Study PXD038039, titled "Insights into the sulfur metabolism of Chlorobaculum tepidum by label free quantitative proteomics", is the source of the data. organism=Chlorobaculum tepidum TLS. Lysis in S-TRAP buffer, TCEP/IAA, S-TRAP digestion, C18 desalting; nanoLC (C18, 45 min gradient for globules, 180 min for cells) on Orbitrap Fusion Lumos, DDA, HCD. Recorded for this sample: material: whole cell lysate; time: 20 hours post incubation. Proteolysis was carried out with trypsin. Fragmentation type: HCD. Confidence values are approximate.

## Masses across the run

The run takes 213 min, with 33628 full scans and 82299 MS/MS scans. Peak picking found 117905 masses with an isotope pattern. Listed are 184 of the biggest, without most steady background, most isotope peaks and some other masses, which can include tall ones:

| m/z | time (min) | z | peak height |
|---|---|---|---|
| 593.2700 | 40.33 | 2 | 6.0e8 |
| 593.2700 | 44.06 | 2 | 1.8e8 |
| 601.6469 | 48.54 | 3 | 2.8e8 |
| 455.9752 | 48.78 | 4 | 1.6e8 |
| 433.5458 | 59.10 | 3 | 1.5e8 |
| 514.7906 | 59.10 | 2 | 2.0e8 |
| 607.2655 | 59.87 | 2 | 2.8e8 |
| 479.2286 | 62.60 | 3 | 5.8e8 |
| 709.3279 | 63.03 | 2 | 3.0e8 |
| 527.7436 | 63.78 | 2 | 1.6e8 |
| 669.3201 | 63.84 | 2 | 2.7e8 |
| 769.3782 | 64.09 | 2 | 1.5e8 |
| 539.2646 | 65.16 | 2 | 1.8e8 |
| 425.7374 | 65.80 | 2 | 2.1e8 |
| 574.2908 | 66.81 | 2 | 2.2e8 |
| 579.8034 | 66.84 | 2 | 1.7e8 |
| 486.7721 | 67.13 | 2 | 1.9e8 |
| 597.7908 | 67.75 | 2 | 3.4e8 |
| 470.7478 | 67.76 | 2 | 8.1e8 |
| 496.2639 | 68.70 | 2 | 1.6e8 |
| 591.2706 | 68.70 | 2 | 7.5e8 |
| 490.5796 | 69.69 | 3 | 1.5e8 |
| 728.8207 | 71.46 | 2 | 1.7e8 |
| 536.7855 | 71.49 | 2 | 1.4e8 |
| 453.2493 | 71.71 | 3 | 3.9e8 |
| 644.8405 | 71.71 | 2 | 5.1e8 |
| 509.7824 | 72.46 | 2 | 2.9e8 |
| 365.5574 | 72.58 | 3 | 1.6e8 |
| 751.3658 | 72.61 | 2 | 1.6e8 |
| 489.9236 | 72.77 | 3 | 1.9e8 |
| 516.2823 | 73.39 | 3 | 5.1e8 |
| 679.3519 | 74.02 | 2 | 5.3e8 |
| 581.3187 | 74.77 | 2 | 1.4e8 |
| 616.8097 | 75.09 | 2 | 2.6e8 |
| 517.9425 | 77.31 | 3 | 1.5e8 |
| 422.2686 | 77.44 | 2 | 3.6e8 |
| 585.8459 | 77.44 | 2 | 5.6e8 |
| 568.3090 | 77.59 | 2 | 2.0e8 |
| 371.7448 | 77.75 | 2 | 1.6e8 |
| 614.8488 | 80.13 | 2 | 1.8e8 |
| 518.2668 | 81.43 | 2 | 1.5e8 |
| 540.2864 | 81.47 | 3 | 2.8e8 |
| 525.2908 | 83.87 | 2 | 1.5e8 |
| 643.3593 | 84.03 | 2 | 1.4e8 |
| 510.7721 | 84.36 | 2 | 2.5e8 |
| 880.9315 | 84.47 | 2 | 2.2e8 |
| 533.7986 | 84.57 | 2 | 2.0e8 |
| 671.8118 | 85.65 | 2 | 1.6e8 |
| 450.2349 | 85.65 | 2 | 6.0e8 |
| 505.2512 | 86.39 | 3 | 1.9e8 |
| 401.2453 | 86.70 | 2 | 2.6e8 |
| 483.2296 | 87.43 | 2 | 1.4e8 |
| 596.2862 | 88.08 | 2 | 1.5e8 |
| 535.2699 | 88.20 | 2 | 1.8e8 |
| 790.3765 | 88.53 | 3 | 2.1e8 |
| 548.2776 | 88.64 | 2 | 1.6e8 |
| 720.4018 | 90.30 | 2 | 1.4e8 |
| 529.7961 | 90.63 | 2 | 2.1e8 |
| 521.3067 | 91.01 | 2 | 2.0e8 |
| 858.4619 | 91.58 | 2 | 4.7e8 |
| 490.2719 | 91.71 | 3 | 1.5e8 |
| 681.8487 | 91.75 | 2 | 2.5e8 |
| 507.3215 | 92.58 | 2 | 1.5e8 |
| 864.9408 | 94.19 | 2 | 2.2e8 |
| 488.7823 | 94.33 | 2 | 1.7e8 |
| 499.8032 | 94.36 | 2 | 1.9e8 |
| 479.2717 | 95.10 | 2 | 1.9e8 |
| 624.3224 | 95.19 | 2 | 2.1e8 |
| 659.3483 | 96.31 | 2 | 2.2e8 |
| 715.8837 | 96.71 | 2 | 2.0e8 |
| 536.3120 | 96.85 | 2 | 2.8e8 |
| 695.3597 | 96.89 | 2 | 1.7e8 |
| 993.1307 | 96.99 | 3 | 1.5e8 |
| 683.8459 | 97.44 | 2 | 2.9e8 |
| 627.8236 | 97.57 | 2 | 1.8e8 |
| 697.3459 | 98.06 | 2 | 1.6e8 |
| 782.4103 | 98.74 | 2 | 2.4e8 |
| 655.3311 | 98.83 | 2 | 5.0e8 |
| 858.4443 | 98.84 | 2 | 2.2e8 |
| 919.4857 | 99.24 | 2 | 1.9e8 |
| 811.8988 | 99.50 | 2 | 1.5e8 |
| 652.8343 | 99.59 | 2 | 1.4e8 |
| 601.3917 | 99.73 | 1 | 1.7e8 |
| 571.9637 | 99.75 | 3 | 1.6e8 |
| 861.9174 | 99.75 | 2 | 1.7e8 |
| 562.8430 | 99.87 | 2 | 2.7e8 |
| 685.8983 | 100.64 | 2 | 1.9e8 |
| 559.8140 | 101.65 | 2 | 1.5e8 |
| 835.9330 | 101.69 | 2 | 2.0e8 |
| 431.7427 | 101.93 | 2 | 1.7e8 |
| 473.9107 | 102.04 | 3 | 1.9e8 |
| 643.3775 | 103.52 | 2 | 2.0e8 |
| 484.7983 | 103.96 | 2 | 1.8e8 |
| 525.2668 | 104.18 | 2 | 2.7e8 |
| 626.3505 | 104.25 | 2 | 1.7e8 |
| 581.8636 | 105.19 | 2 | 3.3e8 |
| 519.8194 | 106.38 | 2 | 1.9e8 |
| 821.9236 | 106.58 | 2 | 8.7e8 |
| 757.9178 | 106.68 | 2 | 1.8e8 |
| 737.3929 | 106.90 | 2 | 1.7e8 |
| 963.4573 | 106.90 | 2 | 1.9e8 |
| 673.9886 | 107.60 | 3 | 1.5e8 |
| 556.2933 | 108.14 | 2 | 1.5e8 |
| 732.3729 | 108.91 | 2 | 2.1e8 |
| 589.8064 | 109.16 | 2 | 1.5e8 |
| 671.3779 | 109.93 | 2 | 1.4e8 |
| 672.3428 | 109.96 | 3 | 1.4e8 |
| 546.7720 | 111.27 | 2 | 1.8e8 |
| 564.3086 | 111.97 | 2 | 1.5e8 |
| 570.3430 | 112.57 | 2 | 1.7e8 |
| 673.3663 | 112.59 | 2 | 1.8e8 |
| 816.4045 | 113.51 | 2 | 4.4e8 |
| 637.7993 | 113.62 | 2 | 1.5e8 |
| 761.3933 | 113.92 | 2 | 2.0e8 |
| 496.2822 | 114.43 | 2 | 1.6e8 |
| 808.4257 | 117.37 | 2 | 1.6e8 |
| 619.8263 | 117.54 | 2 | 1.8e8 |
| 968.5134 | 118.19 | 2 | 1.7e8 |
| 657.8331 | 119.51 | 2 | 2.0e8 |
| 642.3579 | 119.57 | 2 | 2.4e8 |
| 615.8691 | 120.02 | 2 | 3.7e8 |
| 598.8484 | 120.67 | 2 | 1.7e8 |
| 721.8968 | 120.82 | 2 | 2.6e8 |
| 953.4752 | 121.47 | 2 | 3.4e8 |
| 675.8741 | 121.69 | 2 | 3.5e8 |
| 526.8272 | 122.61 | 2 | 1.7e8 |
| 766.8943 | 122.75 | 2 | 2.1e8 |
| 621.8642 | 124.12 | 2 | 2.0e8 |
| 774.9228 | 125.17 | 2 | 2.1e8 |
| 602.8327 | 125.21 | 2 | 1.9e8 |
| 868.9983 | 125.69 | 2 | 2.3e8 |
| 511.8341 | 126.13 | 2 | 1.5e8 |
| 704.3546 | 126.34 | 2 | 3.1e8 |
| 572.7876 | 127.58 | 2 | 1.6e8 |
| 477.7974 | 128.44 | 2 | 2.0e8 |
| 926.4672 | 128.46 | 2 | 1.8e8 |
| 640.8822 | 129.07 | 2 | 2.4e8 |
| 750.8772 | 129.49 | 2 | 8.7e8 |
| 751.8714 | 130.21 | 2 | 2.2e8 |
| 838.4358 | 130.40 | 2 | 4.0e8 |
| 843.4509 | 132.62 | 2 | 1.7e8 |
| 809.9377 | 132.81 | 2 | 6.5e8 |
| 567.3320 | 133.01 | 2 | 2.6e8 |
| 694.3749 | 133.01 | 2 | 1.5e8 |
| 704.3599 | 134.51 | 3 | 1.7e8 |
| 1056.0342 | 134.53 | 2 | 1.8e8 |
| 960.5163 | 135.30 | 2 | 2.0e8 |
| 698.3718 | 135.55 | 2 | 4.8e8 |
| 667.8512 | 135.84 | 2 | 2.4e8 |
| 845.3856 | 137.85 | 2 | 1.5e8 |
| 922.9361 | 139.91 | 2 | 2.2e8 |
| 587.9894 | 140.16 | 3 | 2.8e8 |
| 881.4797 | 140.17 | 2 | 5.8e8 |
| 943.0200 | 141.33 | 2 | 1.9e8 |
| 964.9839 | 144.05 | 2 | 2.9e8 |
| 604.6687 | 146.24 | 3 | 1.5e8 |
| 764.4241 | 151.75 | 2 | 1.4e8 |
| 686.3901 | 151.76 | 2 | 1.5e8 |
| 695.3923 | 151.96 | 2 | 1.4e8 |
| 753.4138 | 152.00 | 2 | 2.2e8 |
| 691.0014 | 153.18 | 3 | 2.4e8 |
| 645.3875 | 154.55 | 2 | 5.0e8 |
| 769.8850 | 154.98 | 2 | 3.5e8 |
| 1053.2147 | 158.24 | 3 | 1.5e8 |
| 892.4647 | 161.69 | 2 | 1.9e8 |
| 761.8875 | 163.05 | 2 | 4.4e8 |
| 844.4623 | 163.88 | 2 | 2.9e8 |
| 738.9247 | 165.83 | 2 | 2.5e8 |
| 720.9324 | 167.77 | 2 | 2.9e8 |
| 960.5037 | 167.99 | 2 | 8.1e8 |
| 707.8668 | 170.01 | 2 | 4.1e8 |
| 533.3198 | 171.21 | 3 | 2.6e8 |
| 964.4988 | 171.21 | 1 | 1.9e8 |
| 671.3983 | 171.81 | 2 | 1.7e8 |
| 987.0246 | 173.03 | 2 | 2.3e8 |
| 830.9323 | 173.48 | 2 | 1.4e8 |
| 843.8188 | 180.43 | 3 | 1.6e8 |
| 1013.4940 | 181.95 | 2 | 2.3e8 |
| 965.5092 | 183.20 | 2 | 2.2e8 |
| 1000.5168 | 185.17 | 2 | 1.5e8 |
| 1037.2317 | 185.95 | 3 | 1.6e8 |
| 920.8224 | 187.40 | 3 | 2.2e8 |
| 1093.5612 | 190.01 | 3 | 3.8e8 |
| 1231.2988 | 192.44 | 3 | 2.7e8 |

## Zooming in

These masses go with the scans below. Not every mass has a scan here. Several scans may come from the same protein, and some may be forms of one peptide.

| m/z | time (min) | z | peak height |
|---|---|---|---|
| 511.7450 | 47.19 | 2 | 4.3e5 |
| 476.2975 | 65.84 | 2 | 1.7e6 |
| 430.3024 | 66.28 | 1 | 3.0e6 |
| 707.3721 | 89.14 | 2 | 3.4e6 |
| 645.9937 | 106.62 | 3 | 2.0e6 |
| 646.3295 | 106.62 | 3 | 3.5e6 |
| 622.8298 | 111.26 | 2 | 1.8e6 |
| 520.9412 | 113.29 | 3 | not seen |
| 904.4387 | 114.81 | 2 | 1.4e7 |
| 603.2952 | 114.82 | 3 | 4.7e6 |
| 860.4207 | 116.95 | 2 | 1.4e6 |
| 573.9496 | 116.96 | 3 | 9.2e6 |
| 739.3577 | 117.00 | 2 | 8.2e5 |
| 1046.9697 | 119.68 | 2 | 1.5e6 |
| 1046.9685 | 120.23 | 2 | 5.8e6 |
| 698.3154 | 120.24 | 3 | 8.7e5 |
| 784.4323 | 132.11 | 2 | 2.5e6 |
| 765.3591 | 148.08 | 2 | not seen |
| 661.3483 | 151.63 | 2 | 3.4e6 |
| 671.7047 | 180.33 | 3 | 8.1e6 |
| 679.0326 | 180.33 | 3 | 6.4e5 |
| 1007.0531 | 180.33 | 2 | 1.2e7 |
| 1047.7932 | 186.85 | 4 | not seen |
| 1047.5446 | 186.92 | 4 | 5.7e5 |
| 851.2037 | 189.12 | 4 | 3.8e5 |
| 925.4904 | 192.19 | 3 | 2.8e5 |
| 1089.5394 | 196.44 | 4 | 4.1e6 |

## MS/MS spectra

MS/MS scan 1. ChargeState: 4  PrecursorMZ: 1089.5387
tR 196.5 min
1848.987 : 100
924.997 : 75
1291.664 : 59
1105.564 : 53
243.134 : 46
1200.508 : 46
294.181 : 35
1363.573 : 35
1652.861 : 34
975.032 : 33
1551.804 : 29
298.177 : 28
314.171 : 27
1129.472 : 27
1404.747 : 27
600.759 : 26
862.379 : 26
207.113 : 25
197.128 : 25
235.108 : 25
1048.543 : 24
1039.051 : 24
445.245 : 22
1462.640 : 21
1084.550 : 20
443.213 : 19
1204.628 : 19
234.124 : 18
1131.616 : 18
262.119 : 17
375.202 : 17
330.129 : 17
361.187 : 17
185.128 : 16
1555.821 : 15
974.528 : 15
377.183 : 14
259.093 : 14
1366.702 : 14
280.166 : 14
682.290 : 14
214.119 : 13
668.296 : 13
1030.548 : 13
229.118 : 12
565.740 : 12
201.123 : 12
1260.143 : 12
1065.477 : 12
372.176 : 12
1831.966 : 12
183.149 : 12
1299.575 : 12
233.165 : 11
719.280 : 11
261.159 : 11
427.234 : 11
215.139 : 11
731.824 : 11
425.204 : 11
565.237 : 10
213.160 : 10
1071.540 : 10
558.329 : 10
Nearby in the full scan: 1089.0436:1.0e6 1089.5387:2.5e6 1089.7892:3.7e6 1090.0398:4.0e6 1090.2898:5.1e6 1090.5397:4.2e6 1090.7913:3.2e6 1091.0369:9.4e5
Rank 1: SFAEM[+15.9949]HPNAQAYVNFLEEALEVPVTFISVGPGRDETVFK (prob. 99%)
From: Adenylosuccinate synthetase (purA, Q8KAK6)
Marked peaks:
y17: 1848.99
y17++: 925.00
y12: 1291.66
y10: 1105.56
int LE: 243.13
b11: 1200.51
y2: 294.18
b12: 1363.57
y15: 1652.86
y18++ isotope: 975.03
y14: 1551.80
int PVT: 298.18
int EAL: 314.17
b10: 1129.47
y13: 1404.75
b11++: 600.76
b15++: 862.38
a2: 207.11
y3++: 197.13
b2: 235.11
y9: 1048.54
y19++: 1039.05
int PVTF: 445.25
b13: 1462.64
int LEEA: 443.21
y11: 1204.63
int NF-CO: 234.12
int NF: 262.12
int NFL: 375.20
int EEA: 330.13
int VNF: 361.19
int AL: 185.13
y18++: 974.53
int YVN: 377.18
int EE: 259.09
int PVT-H2O: 280.17
b12++: 682.29
int VN: 214.12
int EV: 229.12
b10++ isotope: 565.74
int VT: 201.12
y23++: 1260.14
b10-CH4SO: 1065.48
int LEE: 372.18
y17-NH3: 1831.97
b12-CH4SO: 1299.58
int FL-CO: 233.17
b6: 719.28
int FL: 261.16
int LE-CO: 215.14
b13++: 731.82
b10++: 565.24
int PVTFI: 558.33

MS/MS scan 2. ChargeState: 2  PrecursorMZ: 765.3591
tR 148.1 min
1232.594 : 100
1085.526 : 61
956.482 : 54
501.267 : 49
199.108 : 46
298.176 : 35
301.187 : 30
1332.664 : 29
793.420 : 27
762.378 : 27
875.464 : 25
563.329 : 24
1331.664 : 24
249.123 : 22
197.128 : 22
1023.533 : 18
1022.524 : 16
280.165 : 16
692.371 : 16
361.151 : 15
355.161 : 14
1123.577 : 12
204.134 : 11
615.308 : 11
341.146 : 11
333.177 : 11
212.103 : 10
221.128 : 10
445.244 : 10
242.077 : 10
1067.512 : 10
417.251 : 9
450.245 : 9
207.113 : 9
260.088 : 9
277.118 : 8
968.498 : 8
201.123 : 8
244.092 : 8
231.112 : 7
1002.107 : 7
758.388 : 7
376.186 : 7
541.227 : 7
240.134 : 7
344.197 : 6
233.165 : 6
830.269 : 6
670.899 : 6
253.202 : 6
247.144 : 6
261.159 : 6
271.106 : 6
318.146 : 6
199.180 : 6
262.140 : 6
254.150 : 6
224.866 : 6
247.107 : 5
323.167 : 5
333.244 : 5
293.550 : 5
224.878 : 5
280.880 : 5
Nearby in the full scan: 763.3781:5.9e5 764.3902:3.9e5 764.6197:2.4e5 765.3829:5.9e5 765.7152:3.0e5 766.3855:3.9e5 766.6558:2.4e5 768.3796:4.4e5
Rank 1: GDSFTFIFNPAADK (prob. 90%)
From: BmrU protein (bmrU, Q8KC59)
Marked peaks:
y5: 501.27
y7: 762.38
y8: 875.46
y9 isotope: 1023.53
y9: 1022.52
y10: 1123.58
y6: 615.31
y3: 333.18
b3-H2O: 242.08
b3: 260.09
y2: 262.14

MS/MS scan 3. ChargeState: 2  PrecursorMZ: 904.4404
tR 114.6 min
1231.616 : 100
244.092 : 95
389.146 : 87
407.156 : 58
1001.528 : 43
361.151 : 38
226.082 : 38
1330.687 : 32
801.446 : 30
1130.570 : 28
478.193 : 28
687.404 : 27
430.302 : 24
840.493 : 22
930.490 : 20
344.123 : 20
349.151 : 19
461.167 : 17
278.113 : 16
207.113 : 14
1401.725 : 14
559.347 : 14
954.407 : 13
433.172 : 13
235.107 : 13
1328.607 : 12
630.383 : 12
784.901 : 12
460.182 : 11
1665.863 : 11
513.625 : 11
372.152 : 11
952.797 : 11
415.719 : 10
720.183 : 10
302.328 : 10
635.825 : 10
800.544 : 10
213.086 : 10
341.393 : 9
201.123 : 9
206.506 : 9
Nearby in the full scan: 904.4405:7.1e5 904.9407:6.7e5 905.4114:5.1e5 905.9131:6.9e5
Rank 1: ENYAVTEAENGAEGLIK (prob. 99%)
From: Response regulator (CT2061, H2VFJ0)
Marked peaks:
y12: 1231.62
b2: 244.09
b3-H2O: 389.15
b3: 407.16
y10: 1001.53
b2-H2O: 226.08
y13: 1330.69
y8: 801.45
y11: 1130.57
b4: 478.19
y7: 687.40
y4: 430.30
y9: 930.49
int NYA: 349.15
b4-NH3: 461.17
int NY: 278.11
int YA-CO: 207.11
y14: 1401.73
y5: 559.35
int YA: 235.11
y6: 630.38
b4-H2O: 460.18
int AENG: 372.15
int VT: 201.12

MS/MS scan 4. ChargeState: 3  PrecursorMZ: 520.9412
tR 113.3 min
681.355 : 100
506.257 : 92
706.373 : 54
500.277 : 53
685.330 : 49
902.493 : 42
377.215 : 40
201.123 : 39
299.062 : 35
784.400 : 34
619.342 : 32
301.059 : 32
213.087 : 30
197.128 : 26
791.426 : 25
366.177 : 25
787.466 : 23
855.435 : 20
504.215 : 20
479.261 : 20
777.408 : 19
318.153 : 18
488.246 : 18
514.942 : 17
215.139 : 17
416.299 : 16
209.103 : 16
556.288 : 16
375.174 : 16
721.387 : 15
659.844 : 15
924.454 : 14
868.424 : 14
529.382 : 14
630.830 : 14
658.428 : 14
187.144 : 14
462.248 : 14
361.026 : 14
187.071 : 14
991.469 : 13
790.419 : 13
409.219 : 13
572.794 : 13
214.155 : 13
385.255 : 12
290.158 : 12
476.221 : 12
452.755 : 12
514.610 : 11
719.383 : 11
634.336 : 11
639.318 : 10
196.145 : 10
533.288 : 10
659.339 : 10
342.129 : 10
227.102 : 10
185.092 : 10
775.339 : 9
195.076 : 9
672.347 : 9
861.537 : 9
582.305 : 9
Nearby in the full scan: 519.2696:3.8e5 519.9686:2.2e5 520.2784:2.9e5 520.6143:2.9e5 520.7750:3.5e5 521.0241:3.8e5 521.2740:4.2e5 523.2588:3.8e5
Rank 1: SLAHFEVASLETTR (prob. 99%)
From: BmrU protein (bmrU, Q8KC59)
Marked peaks:
y4: 506.26
y6: 706.37
b6: 685.33
y3: 377.22
b2: 201.12
b7: 784.40
y5: 619.34
b8: 855.44
y7: 777.41
y4-H2O: 488.25
b5: 556.29
b9-H2O: 924.45
b4: 409.22
Likely interfering peptide: IDHIIEM[+15.9949]NVPDEEIIKR (4+, m/z 520.77): b3 366.18, y3 416.30, b4 479.26, y4 529.38, y5 658.43, b6 721.39, y6 787.47, b7 868.42, y7 902.49

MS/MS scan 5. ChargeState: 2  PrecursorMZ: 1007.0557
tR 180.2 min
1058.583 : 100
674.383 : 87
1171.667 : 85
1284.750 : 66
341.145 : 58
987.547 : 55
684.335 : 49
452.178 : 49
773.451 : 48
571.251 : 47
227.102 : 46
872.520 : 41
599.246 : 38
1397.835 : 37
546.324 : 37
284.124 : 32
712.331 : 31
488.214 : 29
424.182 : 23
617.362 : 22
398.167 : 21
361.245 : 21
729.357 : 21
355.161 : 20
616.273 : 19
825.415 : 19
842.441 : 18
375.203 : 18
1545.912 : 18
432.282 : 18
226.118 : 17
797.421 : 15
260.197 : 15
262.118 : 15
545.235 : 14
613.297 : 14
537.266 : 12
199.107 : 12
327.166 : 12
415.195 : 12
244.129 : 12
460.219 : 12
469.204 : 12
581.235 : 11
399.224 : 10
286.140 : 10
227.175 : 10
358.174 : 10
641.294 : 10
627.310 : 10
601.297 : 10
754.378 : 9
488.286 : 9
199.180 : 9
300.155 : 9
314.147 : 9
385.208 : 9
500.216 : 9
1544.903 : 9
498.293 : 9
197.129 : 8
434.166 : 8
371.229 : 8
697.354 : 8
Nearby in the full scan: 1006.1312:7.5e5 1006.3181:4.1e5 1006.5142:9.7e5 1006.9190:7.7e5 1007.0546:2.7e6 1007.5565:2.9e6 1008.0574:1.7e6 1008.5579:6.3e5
Rank 1: AGPENFLLLADVVGANATLK (prob. 99%)
From: Response regulator (CT2061, H2VFJ0)
Marked peaks:
y11: 1058.58
y7: 674.38
y12: 1171.67
y13: 1284.75
int PEN: 341.15
y10: 987.55
b5-NH3: 452.18
y8: 773.45
int PE: 227.10
y9: 872.52
b6-NH3: 599.25
y14: 1397.84
y5: 546.32
int GPE: 284.12
b7-NH3: 712.33
int PENF: 488.21
y6: 617.36
int GPEN: 398.17
y3: 361.25
b7: 729.36
b4: 355.16
b6: 616.27
b8-NH3: 825.42
b8: 842.44
int NFL: 375.20
y4: 432.28
b3: 226.12
y2: 260.20
int NF: 262.12
int PE-CO: 199.11
a4: 327.17
b5: 469.20
int LADV: 399.22
int ADV: 286.14
int LL: 227.18
int ANAT: 358.17
int PENFL: 601.30
int NFLL: 488.29
int LL-CO: 199.18
int LAD: 300.16
int GANA: 314.15
int ADVV: 385.21
y15: 1544.90

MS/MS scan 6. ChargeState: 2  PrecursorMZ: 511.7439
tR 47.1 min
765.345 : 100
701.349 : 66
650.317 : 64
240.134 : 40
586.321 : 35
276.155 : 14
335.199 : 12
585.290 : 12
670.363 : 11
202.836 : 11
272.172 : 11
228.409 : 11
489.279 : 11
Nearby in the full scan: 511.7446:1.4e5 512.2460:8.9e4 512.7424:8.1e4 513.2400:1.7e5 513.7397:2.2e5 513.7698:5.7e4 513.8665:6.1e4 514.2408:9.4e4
Rank 1: GSLDGGM[+15.9949]IEK (prob. 85%)
From: AB hydrolase-1 domain-containing protein (CT1178.1, Q4W546)
Marked peaks:
y7: 765.35
y7-CH4SO: 701.35
y6: 650.32
b3-H2O: 240.13
y6-CH4SO: 586.32
y2: 276.16

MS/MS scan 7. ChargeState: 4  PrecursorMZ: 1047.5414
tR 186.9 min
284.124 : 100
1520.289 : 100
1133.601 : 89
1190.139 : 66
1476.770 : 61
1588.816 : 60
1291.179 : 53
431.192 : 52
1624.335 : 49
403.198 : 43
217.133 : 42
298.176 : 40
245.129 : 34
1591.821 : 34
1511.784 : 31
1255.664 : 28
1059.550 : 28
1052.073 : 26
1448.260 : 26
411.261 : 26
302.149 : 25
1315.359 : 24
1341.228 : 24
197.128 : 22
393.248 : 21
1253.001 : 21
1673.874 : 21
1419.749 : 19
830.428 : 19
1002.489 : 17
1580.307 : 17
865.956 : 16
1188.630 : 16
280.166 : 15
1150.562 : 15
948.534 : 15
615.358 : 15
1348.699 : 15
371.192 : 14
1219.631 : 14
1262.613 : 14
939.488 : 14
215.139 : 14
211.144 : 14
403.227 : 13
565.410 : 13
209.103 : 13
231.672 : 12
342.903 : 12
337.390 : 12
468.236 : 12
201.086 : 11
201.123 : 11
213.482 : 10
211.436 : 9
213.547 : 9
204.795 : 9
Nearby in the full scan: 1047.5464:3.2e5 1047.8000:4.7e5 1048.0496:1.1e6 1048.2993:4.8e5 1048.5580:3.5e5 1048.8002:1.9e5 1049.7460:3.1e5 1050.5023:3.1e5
Rank 1: FPGEPVTIVAHSGGGTVAMIYLLERPFQGDVYAVNGLVGR (prob. 90%)
From: AB hydrolase-1 domain-containing protein (CT1178.1, Q4W546)
Marked peaks:
int PGE: 284.12
y29++: 1520.29
y20++: 1133.60
y21++: 1190.14
y28++: 1476.77
y30++: 1588.82
y23++: 1291.18
b4: 431.19
y31++: 1624.34
a4: 403.20
a2: 217.13
int PVT: 298.18
b2: 245.13
y15: 1591.82
y29-NH3++: 1511.78
y22++: 1255.66
y30+++: 1059.55
y19++: 1052.07
y27++: 1448.26
int PVTI: 411.26
b3: 302.15
int PV: 197.13
y36+++: 1253.00
y32++: 1673.87
y26++: 1419.75
b18-H2O++: 830.43
y30-NH3++: 1580.31
y16-NH3++: 865.96
int PVT-H2O: 280.17
y9: 948.53
y6: 615.36
y12: 1219.63
int TI: 215.14
int AH: 209.10
int VT: 201.12

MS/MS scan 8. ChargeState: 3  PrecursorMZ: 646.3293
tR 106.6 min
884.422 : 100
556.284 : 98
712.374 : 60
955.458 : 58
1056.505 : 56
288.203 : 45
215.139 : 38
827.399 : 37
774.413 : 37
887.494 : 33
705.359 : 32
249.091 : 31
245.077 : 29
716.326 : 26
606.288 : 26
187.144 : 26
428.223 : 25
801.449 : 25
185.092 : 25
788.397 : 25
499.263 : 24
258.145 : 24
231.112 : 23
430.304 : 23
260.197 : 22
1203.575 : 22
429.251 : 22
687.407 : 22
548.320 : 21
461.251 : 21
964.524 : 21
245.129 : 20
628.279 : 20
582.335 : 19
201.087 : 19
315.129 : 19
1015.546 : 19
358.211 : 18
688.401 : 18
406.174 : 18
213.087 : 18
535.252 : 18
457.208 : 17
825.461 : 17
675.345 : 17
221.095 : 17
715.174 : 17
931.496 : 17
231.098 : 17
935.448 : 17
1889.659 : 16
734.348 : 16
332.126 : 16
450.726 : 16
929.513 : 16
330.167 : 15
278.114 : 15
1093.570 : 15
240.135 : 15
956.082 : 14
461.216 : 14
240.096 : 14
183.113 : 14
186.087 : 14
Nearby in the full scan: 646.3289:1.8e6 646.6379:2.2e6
Rank 1: KENYAVTEAENGAEGLIK with an M+1 precursor (prob. 99%)
From: Response regulator (CT2061, H2VFJ0)
Marked peaks:
b6: 705.36
b5: 606.29
y3++: 187.14
y8: 801.45
b7-H2O: 788.40
b2: 258.15
y4: 430.30
y2: 260.20
y7: 687.41
b4: 535.25
b8: 935.45
b2-H2O: 240.14

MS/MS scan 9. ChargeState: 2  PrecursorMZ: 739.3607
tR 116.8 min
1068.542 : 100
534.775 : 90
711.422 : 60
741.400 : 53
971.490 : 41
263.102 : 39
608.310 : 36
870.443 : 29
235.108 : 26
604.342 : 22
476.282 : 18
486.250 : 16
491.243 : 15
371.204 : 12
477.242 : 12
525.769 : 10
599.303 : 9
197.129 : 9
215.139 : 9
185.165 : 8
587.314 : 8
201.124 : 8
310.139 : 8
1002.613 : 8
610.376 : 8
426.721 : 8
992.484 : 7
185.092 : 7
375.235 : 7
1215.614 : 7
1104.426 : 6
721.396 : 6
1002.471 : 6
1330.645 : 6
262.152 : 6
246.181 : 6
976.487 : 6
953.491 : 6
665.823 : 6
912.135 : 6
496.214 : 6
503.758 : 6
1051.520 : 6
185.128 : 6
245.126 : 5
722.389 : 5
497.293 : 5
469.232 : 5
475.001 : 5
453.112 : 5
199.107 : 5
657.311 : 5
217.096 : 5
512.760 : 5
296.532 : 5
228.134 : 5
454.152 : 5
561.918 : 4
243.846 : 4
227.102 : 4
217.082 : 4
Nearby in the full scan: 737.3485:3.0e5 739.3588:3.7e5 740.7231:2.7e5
Rank 1: FDFPTEHQTLSR (prob. 99%)
From: Adenylosuccinate synthetase (purA, Q8KAK6)
Marked peaks:
y9: 1068.54
y9++: 534.78
y6: 741.40
y8: 971.49
b2: 263.10
y10++: 608.31
y7: 870.44
a2: 235.11
y5: 604.34
y4: 476.28
y8++: 486.25
y6++: 371.20
y8-H2O++: 477.24
y9-H2O++: 525.77
y10-H2O++: 599.30
int TL-H2O: 197.13
int TL: 215.14
y5-NH3: 587.31
int LS: 201.12
y7-H2O++: 426.72
y3: 375.24
y10: 1215.61
y11: 1330.65
y2: 262.15
y11++: 665.82
int TEHQ: 496.21
y9-NH3: 1051.52
y2-NH3: 245.13
int PT: 199.11
y11-NH3++: 657.31

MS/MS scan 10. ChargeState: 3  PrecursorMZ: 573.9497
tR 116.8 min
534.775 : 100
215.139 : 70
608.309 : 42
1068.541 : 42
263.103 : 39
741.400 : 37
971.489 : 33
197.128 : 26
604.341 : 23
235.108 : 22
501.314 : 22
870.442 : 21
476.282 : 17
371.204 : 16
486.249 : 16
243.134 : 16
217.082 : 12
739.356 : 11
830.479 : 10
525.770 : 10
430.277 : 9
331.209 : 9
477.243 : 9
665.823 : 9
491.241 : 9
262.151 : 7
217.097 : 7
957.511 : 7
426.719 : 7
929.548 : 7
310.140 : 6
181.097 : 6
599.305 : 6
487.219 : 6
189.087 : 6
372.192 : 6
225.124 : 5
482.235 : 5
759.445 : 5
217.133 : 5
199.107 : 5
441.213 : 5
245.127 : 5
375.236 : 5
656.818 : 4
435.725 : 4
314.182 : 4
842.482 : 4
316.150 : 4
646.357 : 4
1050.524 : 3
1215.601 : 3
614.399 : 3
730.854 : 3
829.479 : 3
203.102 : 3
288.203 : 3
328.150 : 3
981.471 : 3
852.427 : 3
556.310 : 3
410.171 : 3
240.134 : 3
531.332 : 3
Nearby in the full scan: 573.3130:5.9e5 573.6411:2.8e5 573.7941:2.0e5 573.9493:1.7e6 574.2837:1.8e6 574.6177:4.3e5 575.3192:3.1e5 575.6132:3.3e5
Compared with scan 9, this peptide measures about 242.12 Da heavier. Recurring here: scan 9's y7, y8, y8++, y9, y9++, y10, y10++ and y11++.
Rank 1: EIFDFPTEHQTLSR (prob. 99%)
From: Adenylosuccinate synthetase (purA, Q8KAK6)
Marked peaks:
y9++: 534.78
a2: 215.14
y10++: 608.31
y9: 1068.54
int FD: 263.10
y6: 741.40
y8: 971.49
y5: 604.34
int FD-CO: 235.11
y7: 870.44
y4: 476.28
y6++: 371.20
y8++: 486.25
b2: 243.13
y12++: 739.36
y9-H2O++: 525.77
y8-H2O++: 477.24
y11++: 665.82
y2: 262.15
y7-H2O++: 426.72
int PTE-H2O: 310.14
int PT-H2O: 181.10
y10-H2O++: 599.31
b4-H2O: 487.22
b3-H2O: 372.19
b2-H2O: 225.12
int PT: 199.11
y2-NH3: 245.13
y3: 375.24
y11-H2O++: 656.82
y7++: 435.73
y9-H2O: 1050.52
y10: 1215.60
int PTE: 328.15
y7-H2O: 852.43
int FDF: 410.17

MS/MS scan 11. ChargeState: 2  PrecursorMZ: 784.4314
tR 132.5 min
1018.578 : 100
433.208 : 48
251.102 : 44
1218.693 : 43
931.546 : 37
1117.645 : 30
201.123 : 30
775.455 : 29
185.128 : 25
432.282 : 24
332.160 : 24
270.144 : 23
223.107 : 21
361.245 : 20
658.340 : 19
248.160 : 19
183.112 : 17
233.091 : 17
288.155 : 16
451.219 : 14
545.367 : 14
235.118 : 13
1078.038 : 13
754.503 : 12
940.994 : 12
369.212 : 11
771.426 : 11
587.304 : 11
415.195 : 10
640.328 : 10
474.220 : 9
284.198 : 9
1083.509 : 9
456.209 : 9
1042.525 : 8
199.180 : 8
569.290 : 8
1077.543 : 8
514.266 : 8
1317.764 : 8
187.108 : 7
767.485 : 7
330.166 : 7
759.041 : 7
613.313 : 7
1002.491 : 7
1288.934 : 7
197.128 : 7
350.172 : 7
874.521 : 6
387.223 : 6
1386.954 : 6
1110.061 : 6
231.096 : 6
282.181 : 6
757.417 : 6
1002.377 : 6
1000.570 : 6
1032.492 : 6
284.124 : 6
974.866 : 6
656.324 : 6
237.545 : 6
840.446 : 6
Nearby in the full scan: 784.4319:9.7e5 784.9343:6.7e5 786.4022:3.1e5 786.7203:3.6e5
Rank 1: YSVTVSGVTELALTK (prob. 99%)
From: Adenylosuccinate synthetase (purA, Q8KAK6)
Marked peaks:
y10: 1018.58
b4-H2O: 433.21
b2: 251.10
y12: 1218.69
y9: 931.55
y11: 1117.65
int VT: 201.12
y7: 775.46
int LA: 185.13
y4: 432.28
b3-H2O: 332.16
int SVT-H2O: 270.14
a2: 223.11
y3: 361.25
y2: 248.16
int VT-H2O: 183.11
b2-H2O: 233.09
int SVT: 288.16
b4: 451.22
y5: 545.37
y13: 1317.76
int SV: 187.11
int VTE: 330.17
b3: 350.17
y8: 874.52
int SVTV: 387.22
int TE: 231.10
y10-H2O: 1000.57

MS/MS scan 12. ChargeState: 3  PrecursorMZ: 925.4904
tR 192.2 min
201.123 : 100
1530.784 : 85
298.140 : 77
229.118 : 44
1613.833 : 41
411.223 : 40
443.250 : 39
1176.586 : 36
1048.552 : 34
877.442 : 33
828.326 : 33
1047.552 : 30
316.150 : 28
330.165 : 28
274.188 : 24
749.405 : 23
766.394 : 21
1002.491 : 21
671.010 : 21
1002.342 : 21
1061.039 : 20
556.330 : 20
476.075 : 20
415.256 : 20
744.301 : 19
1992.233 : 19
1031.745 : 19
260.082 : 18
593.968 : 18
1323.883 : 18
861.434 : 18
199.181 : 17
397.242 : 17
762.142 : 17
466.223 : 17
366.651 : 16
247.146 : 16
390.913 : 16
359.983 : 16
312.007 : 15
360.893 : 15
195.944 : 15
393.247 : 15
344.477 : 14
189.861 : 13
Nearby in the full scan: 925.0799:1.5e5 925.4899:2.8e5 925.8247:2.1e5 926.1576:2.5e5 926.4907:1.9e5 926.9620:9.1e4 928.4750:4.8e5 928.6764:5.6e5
Rank 1: DISIIITDLIM[+15.9949]PEKEGIETIMEVR (prob. 90%)
From: Response regulator (CT2061, H2VFJ0)
Marked peaks:
a2: 201.12
y13: 1530.78
b3-H2O: 298.14
b2: 229.12
b4-H2O: 411.22
int IITD: 443.25
y10: 1176.59
y9 isotope: 1048.55
y7: 877.44
y9: 1047.55
b3: 316.15
int ITD: 330.17
y2: 274.19

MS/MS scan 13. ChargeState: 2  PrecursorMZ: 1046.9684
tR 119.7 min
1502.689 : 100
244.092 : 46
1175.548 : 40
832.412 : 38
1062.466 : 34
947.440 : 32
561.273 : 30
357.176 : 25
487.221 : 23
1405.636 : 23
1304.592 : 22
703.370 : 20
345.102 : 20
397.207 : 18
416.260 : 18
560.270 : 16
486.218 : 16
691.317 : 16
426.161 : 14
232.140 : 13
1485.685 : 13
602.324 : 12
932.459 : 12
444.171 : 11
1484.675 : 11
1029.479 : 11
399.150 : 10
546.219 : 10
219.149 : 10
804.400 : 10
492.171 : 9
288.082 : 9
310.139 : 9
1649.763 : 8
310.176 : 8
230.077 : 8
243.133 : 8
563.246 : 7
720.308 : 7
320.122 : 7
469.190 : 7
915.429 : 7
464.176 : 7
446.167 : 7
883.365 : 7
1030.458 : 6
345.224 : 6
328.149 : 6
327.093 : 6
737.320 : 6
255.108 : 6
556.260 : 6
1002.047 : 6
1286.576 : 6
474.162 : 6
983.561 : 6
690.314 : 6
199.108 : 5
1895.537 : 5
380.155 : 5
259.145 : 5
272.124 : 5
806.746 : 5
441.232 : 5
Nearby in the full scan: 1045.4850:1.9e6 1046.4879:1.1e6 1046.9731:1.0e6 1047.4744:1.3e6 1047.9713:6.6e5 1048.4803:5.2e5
Rank 1: VGN[+0.9840]GDFPTELDDETGEALGR (prob. 95%)
From: Adenylosuccinate synthetase (purA, Q8KAK6)
Marked peaks:
y14: 1502.69
y11: 1175.55
y8: 832.41
y10: 1062.47
y9: 947.44
y13: 1405.64
y12: 1304.59
y7: 703.37
int GN[+0.9840]GD: 345.10
y4: 416.26
b5-H2O: 426.16
y2: 232.14
y14-H2O isotope: 1485.69
y6: 602.32
b5: 444.17
y14-H2O: 1484.68
int N[+0.9840]GD: 288.08
int PTE-H2O: 310.14
y15: 1649.76
int GN[+0.9840]G: 230.08
int EL: 243.13
int GDF: 320.12
y3: 345.22
int PTE: 328.15
int PTELD: 556.26
y12-H2O: 1286.58
int PT: 199.11
b3: 272.12
int PTEL: 441.23

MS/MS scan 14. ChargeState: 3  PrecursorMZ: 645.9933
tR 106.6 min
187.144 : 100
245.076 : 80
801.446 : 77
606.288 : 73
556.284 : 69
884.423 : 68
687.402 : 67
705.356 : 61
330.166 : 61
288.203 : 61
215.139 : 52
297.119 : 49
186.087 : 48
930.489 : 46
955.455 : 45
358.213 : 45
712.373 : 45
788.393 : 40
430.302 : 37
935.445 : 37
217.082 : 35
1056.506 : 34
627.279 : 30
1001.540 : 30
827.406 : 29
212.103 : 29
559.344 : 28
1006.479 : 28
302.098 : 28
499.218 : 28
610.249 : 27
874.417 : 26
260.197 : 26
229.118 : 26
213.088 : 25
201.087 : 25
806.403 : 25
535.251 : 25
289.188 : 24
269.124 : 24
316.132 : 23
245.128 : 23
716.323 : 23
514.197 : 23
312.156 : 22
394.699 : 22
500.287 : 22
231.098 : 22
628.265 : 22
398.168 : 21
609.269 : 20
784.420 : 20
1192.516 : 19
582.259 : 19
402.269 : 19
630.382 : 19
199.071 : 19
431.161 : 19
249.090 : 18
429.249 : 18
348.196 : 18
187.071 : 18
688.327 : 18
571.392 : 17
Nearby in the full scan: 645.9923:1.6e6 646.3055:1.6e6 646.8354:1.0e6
Compared with scan 3, the neutral mass is about 128.09 Da heavier. Recurring here: scan 3's y4, y5, y6, y7, y8 and y9. Shifted by that mass: scan 3's b3 to 535.25 (b4 here), b4 to 606.29 (b5 here).
Rank 1: KENYAVTEAENGAEGLIK (prob. 99%)
From: Response regulator (CT2061, H2VFJ0)
Marked peaks:
y3++: 187.14
y8: 801.45
b5: 606.29
y7: 687.40
b6: 705.36
int VTE: 330.17
y9: 930.49
b7-H2O: 788.39
y4: 430.30
b8: 935.45
y5: 559.34
b9: 1006.48
y2: 260.20
b7: 806.40
b4: 535.25
int VTE-H2O: 312.16
b7-H2O++: 394.70
y8-NH3: 784.42
y6: 630.38
b6-NH3: 688.33
Likely interfering peptide: M[+15.9949]TTVDGLFTAGDGVGASGHK (3+, m/z 646.31): b2 249.09, y6 556.28, y8 712.37, y9 827.41, y10 884.42, y11 955.46, y12 1056.51

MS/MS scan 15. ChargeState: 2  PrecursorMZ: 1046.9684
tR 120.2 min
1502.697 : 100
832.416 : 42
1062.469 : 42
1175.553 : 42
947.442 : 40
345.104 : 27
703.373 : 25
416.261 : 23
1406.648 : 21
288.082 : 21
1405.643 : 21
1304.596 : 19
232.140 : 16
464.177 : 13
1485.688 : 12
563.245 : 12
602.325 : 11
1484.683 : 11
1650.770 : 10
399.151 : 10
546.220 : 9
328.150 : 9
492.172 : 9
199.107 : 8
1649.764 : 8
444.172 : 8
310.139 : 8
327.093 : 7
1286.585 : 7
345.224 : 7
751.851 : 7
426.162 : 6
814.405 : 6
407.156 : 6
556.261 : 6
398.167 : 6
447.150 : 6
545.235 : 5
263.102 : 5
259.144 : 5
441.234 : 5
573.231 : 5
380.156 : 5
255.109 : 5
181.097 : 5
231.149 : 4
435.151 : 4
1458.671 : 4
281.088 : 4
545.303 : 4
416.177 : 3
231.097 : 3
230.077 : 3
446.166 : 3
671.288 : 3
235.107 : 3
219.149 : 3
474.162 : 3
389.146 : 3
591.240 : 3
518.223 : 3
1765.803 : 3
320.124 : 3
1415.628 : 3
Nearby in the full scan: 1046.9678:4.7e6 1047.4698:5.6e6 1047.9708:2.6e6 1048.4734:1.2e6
The same precursor as scan 13. Shared peaks include that scan's y8, y9, y10, y11, y12, y13, y14 and y15.
Rank 1: VGN[+0.9840]GDFPTELDDETGEALGR (prob. 90%)
From: Adenylosuccinate synthetase (purA, Q8KAK6)
Marked peaks:
y14: 1502.70
y8: 832.42
y10: 1062.47
y11: 1175.55
y9: 947.44
int GN[+0.9840]GD: 345.10
y7: 703.37
y4: 416.26
y13 isotope: 1406.65
int N[+0.9840]GD: 288.08
y13: 1405.64
y12: 1304.60
y2: 232.14
y14-H2O isotope: 1485.69
a6: 563.25
y6: 602.33
y14-H2O: 1484.68
y15 isotope: 1650.77
int PTE: 328.15
int PT: 199.11
y15: 1649.76
b5: 444.17
int PTE-H2O: 310.14
y12-H2O: 1286.59
y3: 345.22
y14++: 751.85
b5-H2O: 426.16
y8-H2O: 814.41
int PTELD: 556.26
int DF: 263.10
int PTEL: 441.23
b6-H2O: 573.23
int PT-H2O: 181.10
int N[+0.9840]GDF: 435.15
y5: 545.30
a5: 416.18
int TE: 231.10
int GN[+0.9840]G: 230.08
int PTELDD: 671.29
int DF-CO: 235.11
b6: 591.24
int GDF: 320.12

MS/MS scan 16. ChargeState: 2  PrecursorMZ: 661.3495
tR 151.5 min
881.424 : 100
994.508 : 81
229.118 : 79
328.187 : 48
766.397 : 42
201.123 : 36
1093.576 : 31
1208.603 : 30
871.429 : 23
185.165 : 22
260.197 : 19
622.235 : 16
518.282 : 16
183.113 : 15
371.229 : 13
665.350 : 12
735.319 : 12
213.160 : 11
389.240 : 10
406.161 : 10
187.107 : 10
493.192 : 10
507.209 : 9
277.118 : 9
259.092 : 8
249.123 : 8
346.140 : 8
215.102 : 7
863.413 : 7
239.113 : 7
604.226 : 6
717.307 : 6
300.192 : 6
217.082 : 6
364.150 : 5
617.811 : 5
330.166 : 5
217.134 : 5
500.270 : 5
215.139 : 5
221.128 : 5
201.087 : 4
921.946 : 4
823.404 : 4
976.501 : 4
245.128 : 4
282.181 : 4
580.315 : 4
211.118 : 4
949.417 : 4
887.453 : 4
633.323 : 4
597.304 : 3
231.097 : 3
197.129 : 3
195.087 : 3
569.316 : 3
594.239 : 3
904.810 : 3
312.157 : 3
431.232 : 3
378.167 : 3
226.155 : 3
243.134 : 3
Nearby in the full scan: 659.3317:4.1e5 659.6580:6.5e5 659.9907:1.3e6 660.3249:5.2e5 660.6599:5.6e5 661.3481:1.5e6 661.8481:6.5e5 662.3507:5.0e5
Rank 1: LDVLDTFEEIK (prob. 99%)
From: Adenylosuccinate synthetase (purA, Q8KAK6)
Marked peaks:
y7: 881.42
y8: 994.51
b2: 229.12
b3: 328.19
y6: 766.40
a2: 201.12
y9: 1093.58
y10: 1208.60
int VL-CO: 185.17
y2: 260.20
y4: 518.28
y3-H2O: 371.23
y5: 665.35
int VL: 213.16
y3: 389.24
int FEE: 406.16
int DV-CO: 187.11
int DTFE: 493.19
int TFEE: 507.21
int FE: 277.12
int EE: 259.09
int TF: 249.12
int DTF-H2O: 346.14
int DV: 215.10
y7-H2O: 863.41
a3: 300.19
int DT: 217.08
int DTF: 364.15
int LDT: 330.17
y4-H2O: 500.27
int EI-CO: 215.14
int TF-CO: 221.13
y8-H2O: 976.50
int EE-CO: 231.10
int LDT-H2O: 312.16
int TFE: 378.17
int EI: 243.13

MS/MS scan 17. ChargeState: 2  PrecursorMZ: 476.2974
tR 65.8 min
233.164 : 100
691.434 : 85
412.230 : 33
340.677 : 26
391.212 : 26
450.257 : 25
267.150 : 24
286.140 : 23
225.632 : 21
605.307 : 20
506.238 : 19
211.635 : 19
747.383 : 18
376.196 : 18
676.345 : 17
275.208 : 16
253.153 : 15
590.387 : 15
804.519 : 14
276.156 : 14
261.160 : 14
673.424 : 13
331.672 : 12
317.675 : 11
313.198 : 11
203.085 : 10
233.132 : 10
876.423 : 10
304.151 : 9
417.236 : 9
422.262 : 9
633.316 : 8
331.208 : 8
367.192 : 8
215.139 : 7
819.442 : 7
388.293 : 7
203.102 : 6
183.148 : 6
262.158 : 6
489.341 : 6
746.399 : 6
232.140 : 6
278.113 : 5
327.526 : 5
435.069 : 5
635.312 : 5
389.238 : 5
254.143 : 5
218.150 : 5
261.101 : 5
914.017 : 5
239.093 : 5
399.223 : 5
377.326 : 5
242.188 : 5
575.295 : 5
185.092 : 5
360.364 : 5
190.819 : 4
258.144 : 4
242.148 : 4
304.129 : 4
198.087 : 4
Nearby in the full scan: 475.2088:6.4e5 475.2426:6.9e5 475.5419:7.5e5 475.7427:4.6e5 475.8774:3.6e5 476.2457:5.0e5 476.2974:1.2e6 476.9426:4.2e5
Rank 1: FITTTLKK (prob. 99%)
From: Response regulator (CT2061, H2VFJ0)
Marked peaks:
a2: 233.16
y6: 691.43
int TTT-H2O: 286.14
y2: 275.21
y5: 590.39
y7: 804.52
b2: 261.16
y6-H2O: 673.42
int TTT: 304.15
int ITTT: 417.24
y3: 388.29
y4: 489.34

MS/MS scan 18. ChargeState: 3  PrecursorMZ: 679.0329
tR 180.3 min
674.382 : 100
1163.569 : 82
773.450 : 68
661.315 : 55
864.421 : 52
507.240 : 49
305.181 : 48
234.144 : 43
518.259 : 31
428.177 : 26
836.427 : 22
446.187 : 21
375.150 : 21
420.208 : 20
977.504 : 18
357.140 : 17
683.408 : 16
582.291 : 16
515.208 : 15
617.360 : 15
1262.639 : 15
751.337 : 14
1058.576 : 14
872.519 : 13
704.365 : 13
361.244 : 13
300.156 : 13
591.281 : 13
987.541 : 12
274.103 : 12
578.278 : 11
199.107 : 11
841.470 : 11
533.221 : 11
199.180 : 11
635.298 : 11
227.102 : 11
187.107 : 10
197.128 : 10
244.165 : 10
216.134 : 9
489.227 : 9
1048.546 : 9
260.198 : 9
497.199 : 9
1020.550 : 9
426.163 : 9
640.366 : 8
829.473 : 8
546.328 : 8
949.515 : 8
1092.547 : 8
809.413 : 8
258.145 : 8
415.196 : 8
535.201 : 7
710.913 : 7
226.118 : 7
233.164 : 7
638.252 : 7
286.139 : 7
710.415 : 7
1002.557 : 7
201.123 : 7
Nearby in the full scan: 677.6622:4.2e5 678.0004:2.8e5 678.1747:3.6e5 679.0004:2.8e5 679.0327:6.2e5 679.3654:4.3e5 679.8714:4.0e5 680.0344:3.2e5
Against scan 5, the neutral mass is about 21.98 Da heavier. The peaks in common include scan 5's y3, y5, y6, y7, y8, y9, y10 and y11. Moved by the same mass: that scan's b6 to 638.25, b7 to 751.34, b8 to 864.42.
Rank 1: AGPENFLLLADVVGANATLK + a sodium ion in place of a proton (+21.982 Da) (site open) (prob. 90%)
From: Response regulator (CT2061, H2VFJ0)
Marked peaks:
y7: 674.38
b11: 1163.57
y8: 773.45
b8: 864.42
a8: 836.43
b9: 977.50
y6: 617.36
b12: 1262.64
b7: 751.34
y11: 1058.58
y9: 872.52
y3: 361.24
int LAD: 300.16
y10: 987.54
b10: 1048.55
y2: 260.20
a10: 1020.55
y5: 546.33
a9: 949.52
b3: 226.12
b6: 638.25
int ADV: 286.14

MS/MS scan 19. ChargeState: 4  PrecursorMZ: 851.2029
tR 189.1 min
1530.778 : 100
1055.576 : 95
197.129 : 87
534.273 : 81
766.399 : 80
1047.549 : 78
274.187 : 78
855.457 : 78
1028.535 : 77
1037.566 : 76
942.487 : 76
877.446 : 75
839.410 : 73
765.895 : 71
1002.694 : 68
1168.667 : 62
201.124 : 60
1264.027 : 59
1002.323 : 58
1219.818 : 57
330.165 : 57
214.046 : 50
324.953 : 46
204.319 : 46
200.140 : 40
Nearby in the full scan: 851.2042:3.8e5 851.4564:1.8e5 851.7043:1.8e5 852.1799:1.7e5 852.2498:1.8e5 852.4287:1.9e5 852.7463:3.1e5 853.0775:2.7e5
Rank 1: LQQEKDISIIITDLIM[+15.9949]PEKEGIETIMEVR with an M+1 precursor (prob. 90%)
From: Response regulator (CT2061, H2VFJ0)
Marked peaks:
y13: 1530.78
b9: 1055.58
y4: 534.27
y13++ isotope: 766.40
y9: 1047.55
y2: 274.19
b7: 855.46
b9-H2O: 1037.57
b8: 942.49
y7: 877.45
y14++: 839.41
y13++: 765.90
b10: 1168.67
int IS: 201.12
int ITD: 330.17

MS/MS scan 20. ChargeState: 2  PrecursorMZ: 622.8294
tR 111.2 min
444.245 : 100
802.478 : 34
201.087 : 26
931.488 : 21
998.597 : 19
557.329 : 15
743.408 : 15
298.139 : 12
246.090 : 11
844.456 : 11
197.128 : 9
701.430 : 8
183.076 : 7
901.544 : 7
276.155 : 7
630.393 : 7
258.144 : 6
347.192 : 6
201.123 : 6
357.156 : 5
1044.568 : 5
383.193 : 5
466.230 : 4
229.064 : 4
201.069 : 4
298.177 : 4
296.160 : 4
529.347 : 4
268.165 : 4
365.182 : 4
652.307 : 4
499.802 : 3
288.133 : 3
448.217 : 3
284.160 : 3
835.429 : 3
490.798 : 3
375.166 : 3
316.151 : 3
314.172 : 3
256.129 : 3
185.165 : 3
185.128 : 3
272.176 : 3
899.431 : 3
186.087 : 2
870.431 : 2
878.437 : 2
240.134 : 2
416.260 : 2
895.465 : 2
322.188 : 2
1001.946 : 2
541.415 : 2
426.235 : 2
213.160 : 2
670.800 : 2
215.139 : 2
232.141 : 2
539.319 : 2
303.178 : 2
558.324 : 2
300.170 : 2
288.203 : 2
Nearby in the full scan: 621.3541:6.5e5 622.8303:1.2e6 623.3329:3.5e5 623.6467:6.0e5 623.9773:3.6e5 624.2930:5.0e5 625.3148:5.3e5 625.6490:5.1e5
Rank 1: EALSTWIPAEK (prob. 99%)
From: AB hydrolase-1 domain-containing protein (CT1178.1, Q4W546)
Marked peaks:
y4: 444.25
b2: 201.09
y8: 931.49
y5: 557.33
y6: 743.41
int PAE: 298.14
y7: 844.46
b2-H2O: 183.08
y2: 276.16
y2-H2O: 258.14
y3: 347.19
int LS: 201.12
int STW-H2O: 357.16
y9: 1044.57
b4-H2O: 383.19
b3-H2O: 296.16
int TW: 288.13
int STW: 375.17
b3: 314.17
int AL: 185.13
int WI-CO: 272.18
y4-H2O: 426.24
y5-H2O: 539.32
int WI: 300.17
Likely interfering peptide: MNPVTATILQR (2+, m/z 622.35): b2 246.09, y2 303.18, y3 416.26, y4 529.35, y5 630.39, y6 701.43, y7 802.48, y8 901.54, y9 998.60

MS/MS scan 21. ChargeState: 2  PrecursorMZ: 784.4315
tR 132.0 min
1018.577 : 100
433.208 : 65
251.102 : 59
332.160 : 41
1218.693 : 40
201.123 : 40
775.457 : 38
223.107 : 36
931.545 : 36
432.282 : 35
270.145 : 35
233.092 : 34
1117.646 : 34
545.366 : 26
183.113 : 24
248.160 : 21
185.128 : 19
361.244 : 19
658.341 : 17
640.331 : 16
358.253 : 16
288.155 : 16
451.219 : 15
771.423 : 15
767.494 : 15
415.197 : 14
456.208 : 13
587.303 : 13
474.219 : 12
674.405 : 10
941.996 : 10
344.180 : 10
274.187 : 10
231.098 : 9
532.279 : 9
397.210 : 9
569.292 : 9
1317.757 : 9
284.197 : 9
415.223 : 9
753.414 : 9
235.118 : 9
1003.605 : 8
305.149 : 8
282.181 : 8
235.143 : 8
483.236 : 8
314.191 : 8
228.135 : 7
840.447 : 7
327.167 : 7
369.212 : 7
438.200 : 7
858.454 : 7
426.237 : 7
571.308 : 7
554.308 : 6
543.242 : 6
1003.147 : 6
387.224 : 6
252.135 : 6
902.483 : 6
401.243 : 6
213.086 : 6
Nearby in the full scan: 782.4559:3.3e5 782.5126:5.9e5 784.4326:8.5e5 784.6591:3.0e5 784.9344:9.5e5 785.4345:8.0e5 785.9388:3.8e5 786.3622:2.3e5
Same precursor as scan 11. Shared peaks include that scan's y4, y5, y7, y9, y10, y11, y12 and y13.
Rank 1: YSVTVSGVTELALTK (prob. 99%)
From: Adenylosuccinate synthetase (purA, Q8KAK6)
Marked peaks:
y10: 1018.58
b4-H2O: 433.21
b2: 251.10
b3-H2O: 332.16
y12: 1218.69
int VT: 201.12
y7: 775.46
a2: 223.11
y9: 931.55
y4: 432.28
int SVT-H2O: 270.15
b2-H2O: 233.09
y11: 1117.65
y5: 545.37
int VT-H2O: 183.11
y2: 248.16
int LA: 185.13
y3: 361.24
int SVT: 288.16
b4: 451.22
y6: 674.41
int TEL: 344.18
int TE: 231.10
b5-H2O: 532.28
y13: 1317.76
int SVTV: 387.22
int TE-H2O: 213.09

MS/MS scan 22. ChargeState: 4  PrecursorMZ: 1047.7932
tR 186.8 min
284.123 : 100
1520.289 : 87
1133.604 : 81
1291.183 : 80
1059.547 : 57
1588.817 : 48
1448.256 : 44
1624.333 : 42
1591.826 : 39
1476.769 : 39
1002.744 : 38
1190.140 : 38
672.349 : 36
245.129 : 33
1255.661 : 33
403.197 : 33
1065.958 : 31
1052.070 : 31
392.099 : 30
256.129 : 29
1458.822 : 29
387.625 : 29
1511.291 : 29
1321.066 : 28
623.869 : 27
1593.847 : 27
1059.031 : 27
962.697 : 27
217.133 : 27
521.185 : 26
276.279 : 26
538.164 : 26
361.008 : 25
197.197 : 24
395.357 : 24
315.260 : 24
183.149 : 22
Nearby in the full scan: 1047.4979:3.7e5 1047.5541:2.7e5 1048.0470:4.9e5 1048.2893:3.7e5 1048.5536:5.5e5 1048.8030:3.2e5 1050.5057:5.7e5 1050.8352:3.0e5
Rank 1: FPGEPVTIVAHSGGGTVAMIYLLERPFQGDVYAVNGLVGR with an M+1 precursor (prob. 90%)
From: AB hydrolase-1 domain-containing protein (CT1178.1, Q4W546)
Marked peaks:
int PGE: 284.12
y29++: 1520.29
y20++: 1133.60
y23++: 1291.18
y30+++: 1059.55
y30++: 1588.82
y27++: 1448.26
y31++: 1624.33
y15: 1591.83
y28++: 1476.77
y21++: 1190.14
b2: 245.13
y22++: 1255.66
int TVAM: 403.20
y19++: 1052.07
y29-H2O++: 1511.29
a2: 217.13

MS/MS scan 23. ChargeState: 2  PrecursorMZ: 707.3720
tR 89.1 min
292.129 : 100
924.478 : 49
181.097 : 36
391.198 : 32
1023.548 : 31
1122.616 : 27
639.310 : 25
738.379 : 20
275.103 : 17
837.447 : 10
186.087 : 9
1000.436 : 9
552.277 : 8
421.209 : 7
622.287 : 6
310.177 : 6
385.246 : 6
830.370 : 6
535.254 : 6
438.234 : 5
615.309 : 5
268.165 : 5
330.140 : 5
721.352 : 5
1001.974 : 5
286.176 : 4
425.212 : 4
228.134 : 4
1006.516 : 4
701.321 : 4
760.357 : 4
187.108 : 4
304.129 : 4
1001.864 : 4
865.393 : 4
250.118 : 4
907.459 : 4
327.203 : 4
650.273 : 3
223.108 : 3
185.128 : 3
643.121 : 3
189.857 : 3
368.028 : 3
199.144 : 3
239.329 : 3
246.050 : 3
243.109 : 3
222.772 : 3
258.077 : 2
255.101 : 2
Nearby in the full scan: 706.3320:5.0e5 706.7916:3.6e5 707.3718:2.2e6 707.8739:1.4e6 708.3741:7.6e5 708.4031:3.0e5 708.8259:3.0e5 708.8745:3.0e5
Rank 1: YQVVSVVSNQYK (prob. 99%)
From: AB hydrolase-1 domain-containing protein (CT1178.1, Q4W546)
Marked peaks:
b2: 292.13
y8: 924.48
b3: 391.20
y9: 1023.55
y10: 1122.62
y5: 639.31
y6: 738.38
b2-NH3: 275.10
y7: 837.45
y4: 552.28
y3-NH3: 421.21
y5-NH3: 622.29
y2: 310.18
int VVSV: 385.25
y4-NH3: 535.25
y3: 438.23
int VVS-H2O: 268.17
int SNQ: 330.14
y6-NH3: 721.35
int VVS: 286.18
int QV: 228.13
y9-NH3: 1006.52
int VS: 187.11
y8-NH3: 907.46
int QVV: 327.20
int VV: 199.14
int NQ: 243.11

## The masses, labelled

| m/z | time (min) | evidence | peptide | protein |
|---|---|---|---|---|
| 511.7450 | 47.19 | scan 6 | GSLDGGM[+15.9949]IEK | AB hydrolase-1 domain-containing protein (Q4W546) |
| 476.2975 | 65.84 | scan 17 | FITTTLKK | Response regulator (H2VFJ0) |
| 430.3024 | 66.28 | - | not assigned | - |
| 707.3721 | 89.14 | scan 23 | YQVVSVVSNQYK | AB hydrolase-1 domain-containing protein (Q4W546) |
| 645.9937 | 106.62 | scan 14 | KENYAVTEAENGAEGLIK | Response regulator (H2VFJ0) |
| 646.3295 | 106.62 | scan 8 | KENYAVTEAENGAEGLIK with an M+1 precursor | Response regulator (H2VFJ0) |
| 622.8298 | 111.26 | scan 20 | EALSTWIPAEK | AB hydrolase-1 domain-containing protein (Q4W546) |
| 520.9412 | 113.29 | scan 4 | SLAHFEVASLETTR | bmrU |
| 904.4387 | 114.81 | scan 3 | ENYAVTEAENGAEGLIK | Response regulator (H2VFJ0) |
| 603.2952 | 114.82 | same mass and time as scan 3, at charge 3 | ENYAVTEAENGAEGLIK | Response regulator (H2VFJ0) |
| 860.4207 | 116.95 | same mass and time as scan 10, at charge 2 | EIFDFPTEHQTLSR | purA |
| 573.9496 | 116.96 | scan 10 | EIFDFPTEHQTLSR | purA |
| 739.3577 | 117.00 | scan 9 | FDFPTEHQTLSR | purA |
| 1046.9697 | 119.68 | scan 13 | VGN[+0.9840]GDFPTELDDETGEALGR | purA |
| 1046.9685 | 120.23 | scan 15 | VGN[+0.9840]GDFPTELDDETGEALGR | purA |
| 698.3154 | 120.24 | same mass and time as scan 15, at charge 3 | VGN[+0.9840]GDFPTELDDETGEALGR | purA |
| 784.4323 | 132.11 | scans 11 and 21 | YSVTVSGVTELALTK | purA |
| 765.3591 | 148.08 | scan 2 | GDSFTFIFNPAADK | bmrU |
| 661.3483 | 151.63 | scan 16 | LDVLDTFEEIK | purA |
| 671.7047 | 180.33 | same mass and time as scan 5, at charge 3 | AGPENFLLLADVVGANATLK | Response regulator (H2VFJ0) |
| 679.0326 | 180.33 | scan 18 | AGPENFLLLADVVGANATLK + a sodium ion in place of a proton (+21.982 Da) (site open) | Response regulator (H2VFJ0) |
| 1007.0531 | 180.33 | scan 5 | AGPENFLLLADVVGANATLK | Response regulator (H2VFJ0) |
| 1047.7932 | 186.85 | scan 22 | FPGEPVTIVAHSGGGTVAMIYLLERPFQGDVYAVNGLVGR with an M+1 precursor | AB hydrolase-1 domain-containing protein (Q4W546) |
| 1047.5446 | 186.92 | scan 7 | FPGEPVTIVAHSGGGTVAMIYLLERPFQGDVYAVNGLVGR | AB hydrolase-1 domain-containing protein (Q4W546) |
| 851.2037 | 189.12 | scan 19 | LQQEKDISIIITDLIM[+15.9949]PEKEGIETIMEVR with an M+1 precursor | Response regulator (H2VFJ0) |
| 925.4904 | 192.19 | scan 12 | DISIIITDLIM[+15.9949]PEKEGIETIMEVR | Response regulator (H2VFJ0) |
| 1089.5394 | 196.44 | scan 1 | SFAEM[+15.9949]HPNAQAYVNFLEEALEVPVTFISVGPGRDETVFK | purA |

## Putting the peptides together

- Scans 1, 9, 10, 11, 13, 15, 16 and 21: 6 peptides of Adenylosuccinate synthetase (purA, Q8KAK6). These scans cover residues 284-303, 328-353, 364-377 and 397-435 of its 435 residues.
- Scans 2 and 4: 2 peptides of BmrU protein (bmrU, Q8KC59). These scans cover residues 6-19 and 32-45 of its 306 residues.
- Scans 3, 5, 8, 12, 14, 17, 18 and 19: 6 peptides of Response regulator (CT2061, H2VFJ0). These scans cover residues 15-68 and 85-104 of its 120 residues.
- Scans 6, 7, 20, 22 and 23: 4 peptides of AB hydrolase-1 domain-containing protein (CT1178.1, Q4W546). These scans cover residues 27-37, 77-116 and 150-171 of its 234 residues.